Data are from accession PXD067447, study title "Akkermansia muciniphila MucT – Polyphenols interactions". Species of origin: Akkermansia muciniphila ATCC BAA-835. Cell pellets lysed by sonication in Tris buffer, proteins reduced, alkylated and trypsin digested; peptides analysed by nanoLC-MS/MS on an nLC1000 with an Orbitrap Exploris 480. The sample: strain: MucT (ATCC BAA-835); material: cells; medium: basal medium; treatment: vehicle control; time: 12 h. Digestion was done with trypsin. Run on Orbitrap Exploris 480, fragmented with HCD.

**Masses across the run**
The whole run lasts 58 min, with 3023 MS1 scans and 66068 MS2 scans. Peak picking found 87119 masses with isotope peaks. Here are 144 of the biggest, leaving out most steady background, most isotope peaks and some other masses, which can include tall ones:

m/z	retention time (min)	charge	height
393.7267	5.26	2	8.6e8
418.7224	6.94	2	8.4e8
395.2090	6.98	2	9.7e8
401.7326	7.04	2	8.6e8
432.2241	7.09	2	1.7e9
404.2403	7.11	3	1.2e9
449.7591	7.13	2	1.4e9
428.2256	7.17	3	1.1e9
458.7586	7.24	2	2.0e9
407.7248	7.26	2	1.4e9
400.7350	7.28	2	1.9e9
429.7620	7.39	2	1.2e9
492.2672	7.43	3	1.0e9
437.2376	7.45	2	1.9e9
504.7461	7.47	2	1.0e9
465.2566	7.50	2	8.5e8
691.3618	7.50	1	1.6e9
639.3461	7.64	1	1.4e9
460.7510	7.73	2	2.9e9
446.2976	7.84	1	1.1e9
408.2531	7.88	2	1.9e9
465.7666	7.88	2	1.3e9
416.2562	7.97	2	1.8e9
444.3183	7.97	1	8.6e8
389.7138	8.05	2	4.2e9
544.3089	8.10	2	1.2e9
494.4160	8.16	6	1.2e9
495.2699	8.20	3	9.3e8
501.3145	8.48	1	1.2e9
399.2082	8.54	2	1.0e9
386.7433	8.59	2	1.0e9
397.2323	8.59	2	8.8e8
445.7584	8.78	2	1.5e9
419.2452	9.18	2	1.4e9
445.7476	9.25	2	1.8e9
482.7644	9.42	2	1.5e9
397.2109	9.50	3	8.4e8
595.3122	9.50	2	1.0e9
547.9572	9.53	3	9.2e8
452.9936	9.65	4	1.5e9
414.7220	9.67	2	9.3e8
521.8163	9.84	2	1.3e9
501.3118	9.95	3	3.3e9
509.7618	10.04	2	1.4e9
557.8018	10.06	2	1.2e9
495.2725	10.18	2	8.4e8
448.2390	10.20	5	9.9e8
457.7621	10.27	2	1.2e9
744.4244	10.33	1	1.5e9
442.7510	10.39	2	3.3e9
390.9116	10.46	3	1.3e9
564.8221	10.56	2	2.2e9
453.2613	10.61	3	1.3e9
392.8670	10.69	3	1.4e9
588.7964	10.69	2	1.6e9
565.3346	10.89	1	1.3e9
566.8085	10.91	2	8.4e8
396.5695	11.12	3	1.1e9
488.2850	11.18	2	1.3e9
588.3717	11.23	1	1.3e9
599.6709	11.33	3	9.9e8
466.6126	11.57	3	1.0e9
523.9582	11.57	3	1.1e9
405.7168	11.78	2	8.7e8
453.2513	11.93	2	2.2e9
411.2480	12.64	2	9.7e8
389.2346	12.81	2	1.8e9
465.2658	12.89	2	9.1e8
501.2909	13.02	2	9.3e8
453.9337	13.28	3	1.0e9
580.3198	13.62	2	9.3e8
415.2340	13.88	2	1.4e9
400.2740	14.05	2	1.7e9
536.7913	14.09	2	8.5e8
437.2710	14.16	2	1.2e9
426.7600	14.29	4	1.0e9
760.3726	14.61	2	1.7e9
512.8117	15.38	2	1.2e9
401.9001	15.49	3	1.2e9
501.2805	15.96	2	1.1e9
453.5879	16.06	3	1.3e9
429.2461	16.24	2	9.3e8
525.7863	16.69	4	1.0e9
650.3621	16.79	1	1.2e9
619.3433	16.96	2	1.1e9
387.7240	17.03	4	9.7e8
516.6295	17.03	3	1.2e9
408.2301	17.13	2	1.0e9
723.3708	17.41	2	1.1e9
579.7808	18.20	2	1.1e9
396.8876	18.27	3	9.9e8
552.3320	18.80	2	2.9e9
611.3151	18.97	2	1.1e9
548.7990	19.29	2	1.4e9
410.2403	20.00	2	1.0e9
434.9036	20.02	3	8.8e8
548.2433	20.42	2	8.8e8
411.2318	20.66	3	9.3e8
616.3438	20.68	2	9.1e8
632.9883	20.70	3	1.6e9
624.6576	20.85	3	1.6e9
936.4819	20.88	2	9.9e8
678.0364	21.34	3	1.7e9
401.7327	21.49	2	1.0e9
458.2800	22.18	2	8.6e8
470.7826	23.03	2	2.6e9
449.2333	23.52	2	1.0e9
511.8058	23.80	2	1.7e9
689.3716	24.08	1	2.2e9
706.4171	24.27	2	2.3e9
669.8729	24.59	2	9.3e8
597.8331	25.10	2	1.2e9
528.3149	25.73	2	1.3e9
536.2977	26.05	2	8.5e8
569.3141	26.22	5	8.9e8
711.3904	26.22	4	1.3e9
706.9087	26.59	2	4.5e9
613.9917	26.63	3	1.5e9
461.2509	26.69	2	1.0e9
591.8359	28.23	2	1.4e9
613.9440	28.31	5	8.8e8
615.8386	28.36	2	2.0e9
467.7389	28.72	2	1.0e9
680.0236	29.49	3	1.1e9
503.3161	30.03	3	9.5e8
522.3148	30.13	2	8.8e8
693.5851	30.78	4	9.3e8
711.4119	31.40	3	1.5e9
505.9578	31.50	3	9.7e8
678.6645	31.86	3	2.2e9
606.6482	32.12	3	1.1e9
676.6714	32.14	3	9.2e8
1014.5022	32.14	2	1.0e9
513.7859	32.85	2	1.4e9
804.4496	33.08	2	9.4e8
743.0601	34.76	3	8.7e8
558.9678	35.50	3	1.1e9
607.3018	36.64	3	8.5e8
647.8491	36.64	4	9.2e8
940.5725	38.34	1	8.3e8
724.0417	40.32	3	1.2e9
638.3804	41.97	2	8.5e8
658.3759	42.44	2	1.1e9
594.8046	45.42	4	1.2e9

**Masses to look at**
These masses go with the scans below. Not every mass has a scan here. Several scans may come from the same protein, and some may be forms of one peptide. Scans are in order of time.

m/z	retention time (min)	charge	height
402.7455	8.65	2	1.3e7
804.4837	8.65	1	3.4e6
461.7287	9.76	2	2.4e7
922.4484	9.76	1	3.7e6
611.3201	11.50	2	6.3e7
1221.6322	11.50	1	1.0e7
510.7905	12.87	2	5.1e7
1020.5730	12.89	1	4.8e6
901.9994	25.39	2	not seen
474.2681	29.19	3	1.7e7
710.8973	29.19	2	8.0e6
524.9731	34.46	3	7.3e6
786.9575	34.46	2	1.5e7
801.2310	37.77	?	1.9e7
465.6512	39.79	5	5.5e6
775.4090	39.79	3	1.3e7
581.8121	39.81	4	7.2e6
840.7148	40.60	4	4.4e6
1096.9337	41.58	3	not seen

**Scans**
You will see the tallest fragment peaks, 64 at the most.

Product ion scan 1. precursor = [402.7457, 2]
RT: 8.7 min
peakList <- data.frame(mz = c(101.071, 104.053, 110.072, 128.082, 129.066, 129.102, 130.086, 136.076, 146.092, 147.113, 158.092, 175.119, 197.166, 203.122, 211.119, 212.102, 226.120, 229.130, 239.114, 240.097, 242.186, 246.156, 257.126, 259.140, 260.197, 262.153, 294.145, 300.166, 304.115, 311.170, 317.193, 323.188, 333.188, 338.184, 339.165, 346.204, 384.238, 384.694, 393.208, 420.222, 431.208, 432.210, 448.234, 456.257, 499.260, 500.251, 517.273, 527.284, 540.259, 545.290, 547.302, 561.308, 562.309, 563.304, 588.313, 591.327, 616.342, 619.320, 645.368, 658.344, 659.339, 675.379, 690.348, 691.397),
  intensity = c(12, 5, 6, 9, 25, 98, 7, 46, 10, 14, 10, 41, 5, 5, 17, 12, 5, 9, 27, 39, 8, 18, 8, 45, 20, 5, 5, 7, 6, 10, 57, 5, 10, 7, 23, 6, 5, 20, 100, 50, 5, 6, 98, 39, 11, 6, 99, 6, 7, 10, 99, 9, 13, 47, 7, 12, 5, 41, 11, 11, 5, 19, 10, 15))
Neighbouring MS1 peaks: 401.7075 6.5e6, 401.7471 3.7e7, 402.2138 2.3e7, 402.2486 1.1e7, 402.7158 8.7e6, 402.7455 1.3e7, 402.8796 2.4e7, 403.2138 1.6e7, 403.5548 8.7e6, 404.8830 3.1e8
Explained peaks: 147.113 = y(1) +K, 260.197 = y(2) +L, 563.304 = y(5) +TSD, 691.397 = y(6) +K, 346.204 = y(6) 2+, 242.186 = b(2) +LK, 545.290 = b(5) +TSD, 129.102 = y(1)-H2O, 130.086 = y(1)-NH3, 527.284 = b(5)-H2O
Best candidate: LKTSDLK
ID confidence: probable, 85%
Another precursor seems to contribute: KAGAAGYAPSASR [z=3] - 175.119 = y(1), 262.153 = y(2), 333.188 = y(3), 420.222 = y(4), 456.257 = b(6), 517.273 = y(5), 588.313 = y(6), 619.320 = b(7)

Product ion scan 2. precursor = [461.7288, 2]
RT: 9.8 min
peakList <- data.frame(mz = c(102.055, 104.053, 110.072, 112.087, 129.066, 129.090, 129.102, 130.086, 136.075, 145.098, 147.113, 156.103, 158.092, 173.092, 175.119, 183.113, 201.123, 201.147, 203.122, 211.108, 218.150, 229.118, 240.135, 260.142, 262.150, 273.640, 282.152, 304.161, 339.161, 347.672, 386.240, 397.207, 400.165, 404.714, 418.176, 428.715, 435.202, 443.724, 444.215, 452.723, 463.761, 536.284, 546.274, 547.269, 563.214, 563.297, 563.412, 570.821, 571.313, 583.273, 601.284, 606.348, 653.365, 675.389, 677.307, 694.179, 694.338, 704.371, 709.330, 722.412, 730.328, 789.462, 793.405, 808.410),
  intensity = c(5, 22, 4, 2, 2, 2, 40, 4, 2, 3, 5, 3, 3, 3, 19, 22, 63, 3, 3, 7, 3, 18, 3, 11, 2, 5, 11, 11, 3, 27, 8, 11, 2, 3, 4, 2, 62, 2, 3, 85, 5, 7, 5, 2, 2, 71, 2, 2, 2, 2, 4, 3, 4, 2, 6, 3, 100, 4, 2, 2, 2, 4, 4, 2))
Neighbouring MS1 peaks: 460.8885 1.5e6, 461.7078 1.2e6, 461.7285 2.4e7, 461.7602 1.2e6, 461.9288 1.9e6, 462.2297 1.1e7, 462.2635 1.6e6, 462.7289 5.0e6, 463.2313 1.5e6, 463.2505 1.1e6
Explained peaks: 175.119 = y(1) +R, 304.161 = y(2) +E, 435.202 = y(3) +M, 563.297 = y(4) +K, 282.152 = y(4) 2+, 694.338 = y(5) +M, 347.672 = y(5) 2+, 793.405 = y(6) +V, 397.207 = y(6) 2+, 229.118 = b(2) +EV, 158.092 = y(1)-NH3, 418.176 = y(3)-NH3, 546.274 = y(4)-NH3, 273.640 = y(4)-NH3 2+, 677.307 = y(5)-NH3, 339.161 = y(5)-NH3 2+, 211.108 = b(2)-H2O, 601.284 = b(5)-H2O, 730.328 = b(6)-H2O, 102.055 = a(1), 201.123 = a(2), 452.723 = prec-H2O 2+, 260.142 = int(MK), 104.053 = M immonium, 112.087 = R-NH3 immonium
Best candidate: EVMKMER
ID confidence: secure, 99%

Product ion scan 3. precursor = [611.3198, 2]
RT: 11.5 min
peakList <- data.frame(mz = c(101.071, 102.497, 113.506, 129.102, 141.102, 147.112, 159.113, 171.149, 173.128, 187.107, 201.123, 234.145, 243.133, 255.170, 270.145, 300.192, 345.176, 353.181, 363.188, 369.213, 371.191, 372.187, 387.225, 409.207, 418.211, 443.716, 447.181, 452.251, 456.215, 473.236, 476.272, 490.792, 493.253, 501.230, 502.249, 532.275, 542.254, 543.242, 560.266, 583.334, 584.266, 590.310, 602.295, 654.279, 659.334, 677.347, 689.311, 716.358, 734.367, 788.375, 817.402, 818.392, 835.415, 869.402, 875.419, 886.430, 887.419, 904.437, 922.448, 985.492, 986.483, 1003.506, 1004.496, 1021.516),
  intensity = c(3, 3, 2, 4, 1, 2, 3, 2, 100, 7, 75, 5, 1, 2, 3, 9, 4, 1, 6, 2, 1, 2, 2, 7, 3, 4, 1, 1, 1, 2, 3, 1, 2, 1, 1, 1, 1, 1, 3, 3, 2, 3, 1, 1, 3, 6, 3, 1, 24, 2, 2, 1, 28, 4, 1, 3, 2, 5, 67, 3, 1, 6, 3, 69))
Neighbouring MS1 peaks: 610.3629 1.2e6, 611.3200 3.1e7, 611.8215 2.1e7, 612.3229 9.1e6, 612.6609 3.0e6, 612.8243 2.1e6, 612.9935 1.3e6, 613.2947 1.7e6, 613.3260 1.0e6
Explained peaks: 147.112 = y(1) +K, 234.145 = y(2) +S, 363.188 = y(3) +E, 476.272 = y(4) +I, 590.310 = y(5) +N, 677.347 = y(6) +S, 734.367 = y(7) +G, 835.415 = y(8) +T, 418.211 = y(8) 2+, 922.448 = y(9) +S, 1021.516 = y(10) +V, 201.123 = b(2) +TV, 300.192 = b(3) +V, 387.225 = b(4) +S, 129.102 = y(1)-H2O, 345.176 = y(3)-H2O, 659.334 = y(6)-H2O, 716.358 = y(7)-H2O, 817.402 = y(8)-H2O, 818.392 = y(8)-NH3, 409.207 = y(8)-H2O 2+, 904.437 = y(9)-H2O, 1003.506 = y(10)-H2O, 1004.496 = y(10)-NH3, 369.213 = b(4)-H2O, 173.128 = a(2), 159.113 = int(VS-CO), 187.107 = int(VS), 243.133 = int(IE), 372.187 = int(GSNI)
Best candidate: TVVSTGSNIESK
ID confidence: secure, 99%

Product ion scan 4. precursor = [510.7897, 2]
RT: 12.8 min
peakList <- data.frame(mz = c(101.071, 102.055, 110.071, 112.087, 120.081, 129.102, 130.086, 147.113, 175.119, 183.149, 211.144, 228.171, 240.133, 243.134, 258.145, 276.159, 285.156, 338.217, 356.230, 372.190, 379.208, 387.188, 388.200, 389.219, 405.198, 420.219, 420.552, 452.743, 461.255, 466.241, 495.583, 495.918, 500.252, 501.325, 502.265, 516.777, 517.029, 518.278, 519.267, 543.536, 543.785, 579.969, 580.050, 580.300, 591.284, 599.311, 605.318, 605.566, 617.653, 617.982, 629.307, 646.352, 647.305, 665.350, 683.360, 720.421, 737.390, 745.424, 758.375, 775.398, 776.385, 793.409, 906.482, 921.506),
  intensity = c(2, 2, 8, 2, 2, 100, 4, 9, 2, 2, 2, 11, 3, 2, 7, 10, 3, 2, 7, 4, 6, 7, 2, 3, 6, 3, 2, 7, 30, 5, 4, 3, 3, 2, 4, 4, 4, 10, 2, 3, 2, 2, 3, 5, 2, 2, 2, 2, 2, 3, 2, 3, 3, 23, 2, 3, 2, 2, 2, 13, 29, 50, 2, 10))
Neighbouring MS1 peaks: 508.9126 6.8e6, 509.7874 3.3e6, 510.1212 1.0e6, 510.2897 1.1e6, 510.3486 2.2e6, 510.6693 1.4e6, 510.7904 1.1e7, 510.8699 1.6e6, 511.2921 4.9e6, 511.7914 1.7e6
Explained peaks: 147.113 = y(1) +K, 276.159 = y(2) +E, 405.198 = y(3) +E, 518.278 = y(4) +L, 665.350 = y(5) +F, 793.409 = y(6) +Q, 921.506 = y(7) +K, 461.255 = y(7) 2+, 228.171 = b(2) +VK, 356.230 = b(3) +Q, 745.424 = b(6) +FLE, 129.102 = y(1)-H2O, 130.086 = y(1)-NH3, 258.145 = y(2)-H2O, 387.188 = y(3)-H2O, 775.398 = y(6)-H2O, 776.385 = y(6)-NH3, 388.200 = y(6)-H2O 2+, 452.743 = y(7)-NH3 2+, 211.144 = b(2)-NH3, 338.217 = b(3)-H2O, 243.134 = int(LE), 389.219 = int(QFL), 101.071 = Q immonium, 102.055 = E immonium, 120.081 = F immonium
Best candidate: VKQFLEEK
ID confidence: secure, 99%

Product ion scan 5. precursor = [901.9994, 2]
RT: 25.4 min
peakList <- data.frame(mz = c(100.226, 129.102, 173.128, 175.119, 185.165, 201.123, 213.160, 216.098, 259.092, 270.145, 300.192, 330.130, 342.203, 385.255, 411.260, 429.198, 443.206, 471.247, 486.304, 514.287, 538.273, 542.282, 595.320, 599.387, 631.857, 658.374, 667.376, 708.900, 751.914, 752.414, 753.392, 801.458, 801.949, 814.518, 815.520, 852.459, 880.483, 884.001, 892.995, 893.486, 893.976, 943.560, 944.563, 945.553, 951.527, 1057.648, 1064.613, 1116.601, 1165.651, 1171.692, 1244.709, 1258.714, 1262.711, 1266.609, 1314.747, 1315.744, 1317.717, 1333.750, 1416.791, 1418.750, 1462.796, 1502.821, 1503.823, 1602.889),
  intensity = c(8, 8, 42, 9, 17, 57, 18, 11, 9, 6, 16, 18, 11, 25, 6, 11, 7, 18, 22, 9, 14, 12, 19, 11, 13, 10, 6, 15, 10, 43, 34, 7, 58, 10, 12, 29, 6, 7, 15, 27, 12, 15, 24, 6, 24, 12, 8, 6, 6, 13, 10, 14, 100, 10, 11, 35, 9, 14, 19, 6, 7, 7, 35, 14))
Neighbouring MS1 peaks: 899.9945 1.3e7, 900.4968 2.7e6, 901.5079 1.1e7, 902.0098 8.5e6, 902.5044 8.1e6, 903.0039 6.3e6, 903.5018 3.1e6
Compared with scan 3, the neutral mass is about 581.36 Da heavier. Recurring here: scan 3's b(2) and b(3). Moved by the same mass, divided by the ion's charge: scan 3's y(5) to 1171.692 (y(10) here), y(6) to 1258.714 (y(11) here), y(7) to 1315.744 (y(12) here), y(8) to 1416.791 (y(13) here), y(8) 2+ to 708.900 (y(13) 2+ here).
Explained peaks: 175.119 = y(1) +R, 385.255 = y(3) +PL, 486.304 = y(4) +T, 599.387 = y(5) +I, 814.518 = y(7) +SK, 943.560 = y(8) +E, 1171.692 = y(10) +N(deam)I, 1258.714 = y(11) +S, 1315.744 = y(12) +G, 658.374 = y(12) 2+, 1416.791 = y(13) +T, 708.900 = y(13) 2+, 1503.823 = y(14) +S, 752.414 = y(14) 2+, 1602.889 = y(15) +V, 801.949 = y(15) 2+, 201.123 = b(2) +TV, 300.192 = b(3) +V, 1317.717 = b(13), 1418.750 = b(14) +T, 173.128 = a(2), 892.995 = prec-H2O 2+, 893.486 = prec-NH3 2+
Best candidate: TVVSTGSN(deam)IESKITPLR
ID confidence: uncertain, 50%

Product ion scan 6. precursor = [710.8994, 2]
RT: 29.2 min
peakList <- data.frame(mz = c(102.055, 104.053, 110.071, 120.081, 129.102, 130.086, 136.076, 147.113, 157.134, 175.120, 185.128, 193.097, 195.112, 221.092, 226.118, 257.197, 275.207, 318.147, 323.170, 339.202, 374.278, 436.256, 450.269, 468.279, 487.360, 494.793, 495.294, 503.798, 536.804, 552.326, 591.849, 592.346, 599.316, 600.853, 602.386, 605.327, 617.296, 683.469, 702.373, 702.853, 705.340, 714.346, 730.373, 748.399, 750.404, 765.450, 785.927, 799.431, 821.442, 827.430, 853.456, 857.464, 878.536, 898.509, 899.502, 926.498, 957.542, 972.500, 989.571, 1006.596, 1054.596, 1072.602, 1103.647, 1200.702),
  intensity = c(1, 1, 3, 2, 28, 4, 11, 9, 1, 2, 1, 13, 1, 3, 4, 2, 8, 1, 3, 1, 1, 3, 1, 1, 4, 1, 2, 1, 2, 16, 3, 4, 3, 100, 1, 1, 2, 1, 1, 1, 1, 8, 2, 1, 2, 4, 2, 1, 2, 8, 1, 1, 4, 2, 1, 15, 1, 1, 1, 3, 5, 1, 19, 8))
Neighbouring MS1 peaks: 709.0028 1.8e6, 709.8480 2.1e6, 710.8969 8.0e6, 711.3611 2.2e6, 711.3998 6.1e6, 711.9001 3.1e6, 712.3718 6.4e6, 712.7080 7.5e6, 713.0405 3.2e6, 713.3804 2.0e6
Explained peaks: 147.113 = y(1) +K, 275.207 = y(2) +K, 374.278 = y(3) +V, 487.360 = y(4) +L, 602.386 = y(5) +D, 765.450 = y(6) +Y, 878.536 = y(7) +L, 1006.596 = y(8) +Q, 503.798 = y(8) 2+, 1103.647 = y(9) +P, 552.326 = y(9) 2+, 1200.702 = y(10) +P, 600.853 = y(10) 2+, 221.092 = b(2) +GY, 318.147 = b(3) +P, 129.102 = y(1)-H2O, 130.086 = y(1)-NH3, 257.197 = y(2)-H2O, 989.571 = y(8)-NH3, 494.793 = y(8)-H2O 2+, 591.849 = y(10)-H2O 2+, 592.346 = y(10)-NH3 2+, 193.097 = a(2), 195.112 = int(PP), 226.118 = int(PQ), 323.170 = int(PPQ), 339.202 = int(PQL), 436.256 = int(PPQL), 599.316 = int(PPQLY), 617.296 = int(PQLYD), 714.346 = int(PPQLYD), 730.373 = int(PQLYDL), 136.076 = Y immonium
Best candidate: GYPPQLYDLVKK
ID confidence: secure, 99%

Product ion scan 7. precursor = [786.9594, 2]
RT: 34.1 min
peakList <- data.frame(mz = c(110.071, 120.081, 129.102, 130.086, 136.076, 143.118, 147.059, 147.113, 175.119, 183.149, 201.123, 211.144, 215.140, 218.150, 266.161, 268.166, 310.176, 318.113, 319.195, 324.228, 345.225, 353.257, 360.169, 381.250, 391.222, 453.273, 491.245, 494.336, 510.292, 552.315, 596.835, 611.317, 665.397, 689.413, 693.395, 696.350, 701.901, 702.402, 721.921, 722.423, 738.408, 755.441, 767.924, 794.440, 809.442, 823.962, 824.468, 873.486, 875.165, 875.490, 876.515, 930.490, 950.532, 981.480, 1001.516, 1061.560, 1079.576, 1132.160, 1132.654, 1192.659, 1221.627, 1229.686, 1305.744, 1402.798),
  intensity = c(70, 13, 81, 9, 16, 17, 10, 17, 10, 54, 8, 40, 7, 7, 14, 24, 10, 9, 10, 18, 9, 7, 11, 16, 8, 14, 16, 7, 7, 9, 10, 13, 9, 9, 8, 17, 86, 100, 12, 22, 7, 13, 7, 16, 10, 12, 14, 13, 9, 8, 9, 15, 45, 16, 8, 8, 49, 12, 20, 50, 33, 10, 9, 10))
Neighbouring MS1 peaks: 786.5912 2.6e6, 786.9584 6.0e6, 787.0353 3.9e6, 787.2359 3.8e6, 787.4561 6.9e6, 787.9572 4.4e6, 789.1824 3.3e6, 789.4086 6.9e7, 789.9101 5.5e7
Explained peaks: 147.113 = y(1) +K, 310.176 = y(2) +Y, 552.315 = y(4) +NK, 665.397 = y(5) +L, 794.440 = y(6) +E, 950.532 = y(8) +GV, 1079.576 = y(9) +E, 1192.659 = y(10) +L, 596.835 = y(10) 2+, 1305.744 = y(11) +I, 1402.798 = y(12) +P, 701.901 = y(12) 2+, 268.166 = b(3) +GLP, 381.250 = b(4) +I, 494.336 = b(5) +L, 129.102 = y(1)-H2O, 130.086 = y(1)-NH3, 1061.560 = y(9)-H2O, 693.395 = y(12)-NH3 2+, 143.118 = a(2), 353.257 = a(4), 324.228 = int(LPI), 453.273 = int(PILE), 510.292 = int(PILEG), 136.076 = Y immonium, 702.402 = y(12) 2+ M+1
Best candidate: GLPILEGVELNKYK
ID confidence: probable, 90%

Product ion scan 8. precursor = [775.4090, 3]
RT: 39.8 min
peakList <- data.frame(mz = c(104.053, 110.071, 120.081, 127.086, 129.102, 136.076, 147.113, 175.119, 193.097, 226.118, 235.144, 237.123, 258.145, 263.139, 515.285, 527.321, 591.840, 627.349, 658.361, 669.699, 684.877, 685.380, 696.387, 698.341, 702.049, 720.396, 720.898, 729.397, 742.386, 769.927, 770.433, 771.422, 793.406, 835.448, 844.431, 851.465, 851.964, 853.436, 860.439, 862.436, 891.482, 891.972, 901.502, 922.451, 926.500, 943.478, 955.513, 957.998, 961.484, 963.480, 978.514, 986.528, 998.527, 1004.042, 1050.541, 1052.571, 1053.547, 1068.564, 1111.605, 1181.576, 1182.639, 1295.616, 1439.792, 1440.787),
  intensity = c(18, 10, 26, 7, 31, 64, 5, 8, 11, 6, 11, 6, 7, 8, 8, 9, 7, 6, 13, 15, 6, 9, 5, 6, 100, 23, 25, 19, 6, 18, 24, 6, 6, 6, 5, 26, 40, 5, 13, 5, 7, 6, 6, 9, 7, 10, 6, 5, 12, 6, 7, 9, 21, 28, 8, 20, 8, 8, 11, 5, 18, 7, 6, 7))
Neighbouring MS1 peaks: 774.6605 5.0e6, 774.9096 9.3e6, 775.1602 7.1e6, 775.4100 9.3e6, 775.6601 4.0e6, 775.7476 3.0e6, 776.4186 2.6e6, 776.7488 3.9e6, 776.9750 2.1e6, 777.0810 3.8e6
Relative to scan 6, this peptide measures about 903.42 Da heavier. Shifted by that mass, divided by the ion's charge: scan 6's y(1) to 1050.541 (y(8) here), y(8) 2+ to 955.513 (y(15) 2+ here), y(9) 2+ to 1004.042 (y(16) 2+ here), y(10) 2+ to 1052.571 (y(17) 2+ here).
Explained peaks: 175.119 = y(1) +R, 793.406 = y(6), 922.451 = y(7) +E, 1050.541 = y(8) +K, 891.482 = y(14) 2+, 955.513 = y(15) 2+ +Q, 1004.042 = y(16) 2+ +P, 669.699 = y(16) 3+, 1052.571 = y(17) 2+ +P, 702.049 = y(17) 3+, 193.097 = a(2), 104.053 = M immonium, 136.076 = Y immonium
Best candidate: GYPPQLYDLVKKEVMKMER
ID confidence: probable, 90%
Another precursor seems to contribute: KDLGLMAMTYGNVYVASVALGAKDEHTLK [z=4] - 147.113 = y(1), 527.321 = b(5), 627.349 = y(5), 658.361 = b(6), 729.397 = b(7), 860.439 = b(8), 961.484 = b(9), 998.527 = y(9), 1111.605 = y(10), 1181.576 = b(11), 1295.616 = b(12), 1439.792 = y(14)

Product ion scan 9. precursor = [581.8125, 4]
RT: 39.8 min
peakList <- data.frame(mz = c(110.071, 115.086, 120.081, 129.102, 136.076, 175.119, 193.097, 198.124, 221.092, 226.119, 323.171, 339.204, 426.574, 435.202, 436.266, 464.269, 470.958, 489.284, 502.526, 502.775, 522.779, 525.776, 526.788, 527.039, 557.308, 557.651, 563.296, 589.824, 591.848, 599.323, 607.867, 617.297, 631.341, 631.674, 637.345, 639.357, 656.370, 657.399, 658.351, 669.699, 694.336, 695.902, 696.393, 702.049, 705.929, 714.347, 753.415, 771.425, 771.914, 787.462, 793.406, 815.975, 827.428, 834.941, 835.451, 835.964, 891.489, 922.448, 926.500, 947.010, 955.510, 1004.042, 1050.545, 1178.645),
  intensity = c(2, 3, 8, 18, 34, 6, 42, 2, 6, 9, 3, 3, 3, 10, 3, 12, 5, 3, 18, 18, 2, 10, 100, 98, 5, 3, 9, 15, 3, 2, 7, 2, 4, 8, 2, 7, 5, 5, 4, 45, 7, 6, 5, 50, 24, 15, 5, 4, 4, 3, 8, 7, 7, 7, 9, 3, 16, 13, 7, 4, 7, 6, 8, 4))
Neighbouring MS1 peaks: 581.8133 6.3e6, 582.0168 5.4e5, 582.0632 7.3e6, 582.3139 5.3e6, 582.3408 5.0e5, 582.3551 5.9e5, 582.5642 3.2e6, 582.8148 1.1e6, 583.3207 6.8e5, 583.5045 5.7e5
Same neutral mass as scan 8, at another charge and at about the same time. The peaks in common include scan 8's y(6), y(7), y(8), y(14) 2+, y(15) 2+, y(16) 2+, y(16) 3+ and y(17) 3+.
Explained peaks: 175.119 = y(1) +R, 435.202 = y(3) +ME, 563.296 = y(4) +K, 694.336 = y(5) +M, 793.406 = y(6) +V, 922.448 = y(7) +E, 1050.545 = y(8) +K, 525.776 = y(8) 2+, 1178.645 = y(9) +K, 589.824 = y(9) 2+, 639.357 = y(10) 2+ +V, 426.574 = y(10) 3+, 695.902 = y(11) 2+ +L, 464.269 = y(11) 3+, 753.415 = y(12) 2+ +D, 834.941 = y(13) 2+ +Y, 891.489 = y(14) 2+ +L, 955.510 = y(15) 2+ +Q, 637.345 = y(15) 3+, 1004.042 = y(16) 2+ +P, 669.699 = y(16) 3+, 502.526 = y(16) 4+, 702.049 = y(17) 3+ +P, 526.788 = y(17) 4+, 221.092 = b(2) +GY, 947.010 = y(15)-NH3 2+, 193.097 = a(2), 198.124 = int(PQ-CO), 226.119 = int(PQ), 323.171 = int(PPQ), 339.204 = int(PQL), 599.323 = int(PPQLY), 617.297 = int(PQLYD), 714.347 = int(PPQLYD), 136.076 = Y immonium, 502.775 = y(16) 4+ M+1, 527.039 = y(17) 4+ M+1
Best candidate: GYPPQLYDLVKKEVMKMER
ID confidence: secure, 99%

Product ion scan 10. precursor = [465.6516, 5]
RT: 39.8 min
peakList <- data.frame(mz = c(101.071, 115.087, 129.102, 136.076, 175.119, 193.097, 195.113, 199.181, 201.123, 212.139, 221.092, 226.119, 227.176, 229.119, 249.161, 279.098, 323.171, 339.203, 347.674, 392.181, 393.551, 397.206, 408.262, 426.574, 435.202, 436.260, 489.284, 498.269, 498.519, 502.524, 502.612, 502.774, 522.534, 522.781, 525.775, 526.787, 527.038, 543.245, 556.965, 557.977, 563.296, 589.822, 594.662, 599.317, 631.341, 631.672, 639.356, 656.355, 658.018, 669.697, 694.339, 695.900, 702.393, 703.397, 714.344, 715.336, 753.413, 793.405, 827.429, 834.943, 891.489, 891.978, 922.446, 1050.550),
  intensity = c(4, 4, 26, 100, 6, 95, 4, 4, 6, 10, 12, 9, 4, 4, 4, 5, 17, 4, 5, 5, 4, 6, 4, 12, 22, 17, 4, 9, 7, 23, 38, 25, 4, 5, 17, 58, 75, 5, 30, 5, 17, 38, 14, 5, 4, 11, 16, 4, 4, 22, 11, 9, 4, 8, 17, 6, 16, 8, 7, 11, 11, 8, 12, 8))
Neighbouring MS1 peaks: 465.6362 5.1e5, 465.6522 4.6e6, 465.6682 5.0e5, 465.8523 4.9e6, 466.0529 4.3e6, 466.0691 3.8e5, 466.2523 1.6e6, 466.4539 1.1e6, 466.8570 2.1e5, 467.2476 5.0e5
The same neutral mass as scan 9, in a different charge state and at about the same time. Recurring here: that scan's y(9) 2+, y(10) 2+, y(10) 3+, y(11) 2+, y(12) 2+, y(13) 2+, y(14) 2+ and y(16) 3+.
Explained peaks: 175.119 = y(1) +R, 435.202 = y(3) +ME, 563.296 = y(4) +K, 694.339 = y(5) +M, 347.674 = y(5) 2+, 793.405 = y(6) +V, 397.206 = y(6) 2+, 922.446 = y(7) +E, 1050.550 = y(8) +K, 525.775 = y(8) 2+, 589.822 = y(9) 2+ +K, 393.551 = y(9) 3+, 639.356 = y(10) 2+ +V, 426.574 = y(10) 3+, 695.900 = y(11) 2+ +L, 753.413 = y(12) 2+ +D, 502.612 = y(12) 3+, 834.943 = y(13) 2+ +Y, 556.965 = y(13) 3+, 891.489 = y(14) 2+ +L, 594.662 = y(14) 3+, 669.697 = y(16) 3+ +PQ, 221.092 = b(2) +GY, 193.097 = a(2), 195.113 = int(PP), 201.123 = int(DL-CO), 226.119 = int(PQ), 229.119 = int(DL), 279.098 = int(YD), 323.171 = int(PPQ), 339.203 = int(PQL), 392.181 = int(LYD), 599.317 = int(PPQLY), 714.344 = int(PPQLYD), 101.071 = Q immonium, 136.076 = Y immonium
Best candidate: GYPPQLYDLVKKEVMKMER
ID confidence: secure, 99%

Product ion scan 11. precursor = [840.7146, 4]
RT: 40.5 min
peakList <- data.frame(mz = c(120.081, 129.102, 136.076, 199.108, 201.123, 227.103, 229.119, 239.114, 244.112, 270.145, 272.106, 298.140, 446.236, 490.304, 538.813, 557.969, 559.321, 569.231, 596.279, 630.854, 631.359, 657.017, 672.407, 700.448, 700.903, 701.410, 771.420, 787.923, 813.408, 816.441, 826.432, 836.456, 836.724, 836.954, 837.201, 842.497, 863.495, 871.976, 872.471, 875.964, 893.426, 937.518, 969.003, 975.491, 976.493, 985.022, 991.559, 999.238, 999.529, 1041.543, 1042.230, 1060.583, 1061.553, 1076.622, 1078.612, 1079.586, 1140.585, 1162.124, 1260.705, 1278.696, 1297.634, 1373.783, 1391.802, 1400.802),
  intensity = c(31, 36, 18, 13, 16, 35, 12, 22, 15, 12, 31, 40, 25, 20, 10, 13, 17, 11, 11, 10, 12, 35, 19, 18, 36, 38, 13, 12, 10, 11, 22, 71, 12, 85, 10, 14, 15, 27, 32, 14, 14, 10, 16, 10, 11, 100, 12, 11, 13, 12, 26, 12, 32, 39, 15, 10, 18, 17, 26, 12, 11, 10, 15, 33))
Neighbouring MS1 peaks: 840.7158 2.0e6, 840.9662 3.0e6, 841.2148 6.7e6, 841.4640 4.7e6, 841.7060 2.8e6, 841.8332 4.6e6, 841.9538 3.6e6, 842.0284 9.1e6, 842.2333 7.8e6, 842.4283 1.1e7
Explained peaks: 446.236 = y(5), 559.321 = y(6) +I, 672.407 = y(7) +L, 842.497 = y(9) +AV, 1076.622 = y(11) +PH, 538.813 = y(11) 2+, 1400.802 = y(15), 700.903 = y(15) 2+, 787.923 = y(16) 2+ +C(pam), 836.456 = y(17) 2+ +P, 557.969 = y(17) 3+, 871.976 = y(18) 2+ +A, 985.022 = y(20) 2+ +PE, 657.017 = y(20) 3+, 1041.543 = y(21) 2+ +I, 490.304 = b(4), 700.448 = b(6) +PI, 863.495 = b(7) +Y, 991.559 = b(8) +Q, 1078.612 = b(9) +S, 1278.696 = b(11) +LS, 1391.802 = b(12) +I, 129.102 = y(1)-H2O, 976.493 = y(20)-NH3 2+, 1060.583 = b(9)-H2O, 1061.553 = b(9)-NH3, 1260.705 = b(11)-H2O, 630.854 = b(11)-H2O 2+, 1373.783 = b(12)-H2O, 199.108 = int(PE-CO), 201.123 = int(SL), 227.103 = int(PE), 244.112 = int(PC(pam)-CO), 272.106 = int(PC(pam)), 298.140 = int(PEA), 120.081 = F immonium, 136.076 = Y immonium, 631.359 = b(11)-H2O 2+ M+1, 701.410 = y(15) 2+ M+1, 836.954 = y(17) 2+ M+1, 872.471 = y(18) 2+ M+1
Best candidate: KITFPIYQSLSIPEAPC(pam)PGGLPHAVLIGANGK
ID confidence: probable, 90%

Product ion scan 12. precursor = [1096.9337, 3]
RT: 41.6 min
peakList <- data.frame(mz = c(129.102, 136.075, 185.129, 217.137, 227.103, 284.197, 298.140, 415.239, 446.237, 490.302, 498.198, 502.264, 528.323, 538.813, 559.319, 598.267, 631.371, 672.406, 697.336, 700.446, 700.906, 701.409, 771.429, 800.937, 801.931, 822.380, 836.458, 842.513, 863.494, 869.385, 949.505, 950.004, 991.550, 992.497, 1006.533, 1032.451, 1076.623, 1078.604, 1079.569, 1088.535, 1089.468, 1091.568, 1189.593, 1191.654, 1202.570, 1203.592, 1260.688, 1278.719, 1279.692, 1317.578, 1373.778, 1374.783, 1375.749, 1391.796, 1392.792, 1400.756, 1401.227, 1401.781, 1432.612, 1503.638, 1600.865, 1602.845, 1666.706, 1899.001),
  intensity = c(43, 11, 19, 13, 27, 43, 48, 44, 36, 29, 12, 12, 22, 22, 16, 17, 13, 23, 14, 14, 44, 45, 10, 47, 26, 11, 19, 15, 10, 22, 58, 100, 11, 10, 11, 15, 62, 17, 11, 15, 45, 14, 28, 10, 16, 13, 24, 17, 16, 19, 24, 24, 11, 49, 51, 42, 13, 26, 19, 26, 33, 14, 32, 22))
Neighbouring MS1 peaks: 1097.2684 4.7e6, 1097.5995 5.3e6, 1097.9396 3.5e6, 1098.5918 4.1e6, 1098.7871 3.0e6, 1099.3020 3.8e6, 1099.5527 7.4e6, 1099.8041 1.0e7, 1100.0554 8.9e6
Relative to scan 11, this peptide measures about 71.05 Da lighter. Shared peaks include scan 11's b(12), y(5), y(6), y(7), y(9), y(11), y(11) 2+ and y(15) 2+. Moved by the same mass, divided by the ion's charge: that scan's y(17) 2+ to 800.937, y(18) 2+ to 836.458, y(20) 2+ to 949.505.
Explained peaks: 446.237 = y(5), 559.319 = y(6) +I, 672.406 = y(7) +L, 842.513 = y(9) +AV, 1076.623 = y(11) +PH, 538.813 = y(11) 2+, 700.906 = y(15) 2+, 1600.865 = y(17) +PC, 800.937 = y(17) 2+, 836.458 = y(18) 2+ +A, 949.505 = y(20) 2+ +PE, 490.302 = b(4), 700.446 = b(6) +PI, 863.494 = b(7) +Y, 991.550 = b(8) +Q, 1078.604 = b(9) +S, 1278.719 = b(11) +LS, 1391.796 = b(12) +I, 129.102 = y(1)-H2O, 1260.688 = b(11)-H2O, 1373.778 = b(12)-H2O, 1374.783 = b(12)-NH3, 298.140 = int(PEA), 502.264 = int(PIYQ), 136.075 = Y immonium, 701.409 = y(15) 2+ M+1, 950.004 = y(20) 2+ M+1, 1392.792 = b(12) M+1
Best candidate: KITFPIYQSLSIPEAPCPGGLPHAVLIGANGK
ID confidence: secure, 99%
Another precursor seems to contribute: AIVMIYADDLGYGDVGCYGAK [z=2] - 185.129 = b(2), 284.197 = b(3), 415.239 = b(4), 528.323 = b(5), 598.267 = y(6), 697.336 = y(7), 869.385 = y(9), 1032.451 = y(10), 1089.468 = y(11), 1317.578 = y(13), 1432.612 = y(14), 1503.638 = y(15), 1666.706 = y(16)

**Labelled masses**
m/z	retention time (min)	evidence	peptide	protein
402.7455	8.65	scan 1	LKTSDLK	Redoxin domain protein (B2UPV2)
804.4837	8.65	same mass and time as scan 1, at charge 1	LKTSDLK	Redoxin domain protein (B2UPV2)
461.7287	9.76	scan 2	EVMKMER	Redoxin domain protein (B2UPV2)
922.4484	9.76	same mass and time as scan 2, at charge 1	EVMKMER	Redoxin domain protein (B2UPV2)
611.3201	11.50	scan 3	TVVSTGSNIESK	Redoxin domain protein (B2UPV2)
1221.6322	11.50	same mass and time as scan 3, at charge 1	TVVSTGSNIESK	Redoxin domain protein (B2UPV2)
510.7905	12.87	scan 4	VKQFLEEK	Redoxin domain protein (B2UPV2)
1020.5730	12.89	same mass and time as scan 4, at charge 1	VKQFLEEK	Redoxin domain protein (B2UPV2)
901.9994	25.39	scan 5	TVVSTGSN(deam)IESKITPLR (uncertain)	Redoxin domain protein (B2UPV2), if the peptide is right
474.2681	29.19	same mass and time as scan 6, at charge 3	GYPPQLYDLVKK	Redoxin domain protein (B2UPV2)
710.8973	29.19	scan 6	GYPPQLYDLVKK	Redoxin domain protein (B2UPV2)
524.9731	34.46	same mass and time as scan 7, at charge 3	GLPILEGVELNKYK	Redoxin domain protein (B2UPV2)
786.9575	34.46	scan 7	GLPILEGVELNKYK	Redoxin domain protein (B2UPV2)
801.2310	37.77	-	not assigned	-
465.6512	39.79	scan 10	GYPPQLYDLVKKEVMKMER	Redoxin domain protein (B2UPV2)
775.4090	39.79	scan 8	GYPPQLYDLVKKEVMKMER	Redoxin domain protein (B2UPV2)
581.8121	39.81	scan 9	GYPPQLYDLVKKEVMKMER	Redoxin domain protein (B2UPV2)
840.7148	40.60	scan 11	KITFPIYQSLSIPEAPC(pam)PGGLPHAVLIGANGK	Redoxin domain protein (B2UPV2)
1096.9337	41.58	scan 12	KITFPIYQSLSIPEAPCPGGLPHAVLIGANGK	Redoxin domain protein (B2UPV2)

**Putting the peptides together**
- Scans 1, 2, 3, 4, 6, 7, 8, 9, 10, 11 and 12: 8 peptides of Redoxin domain protein (Amuc_2173, B2UPV2). These scans cover residues 49-55, 104-143, 148-180 and 185-196 of its 336 residues. Scan 5 may belong here too.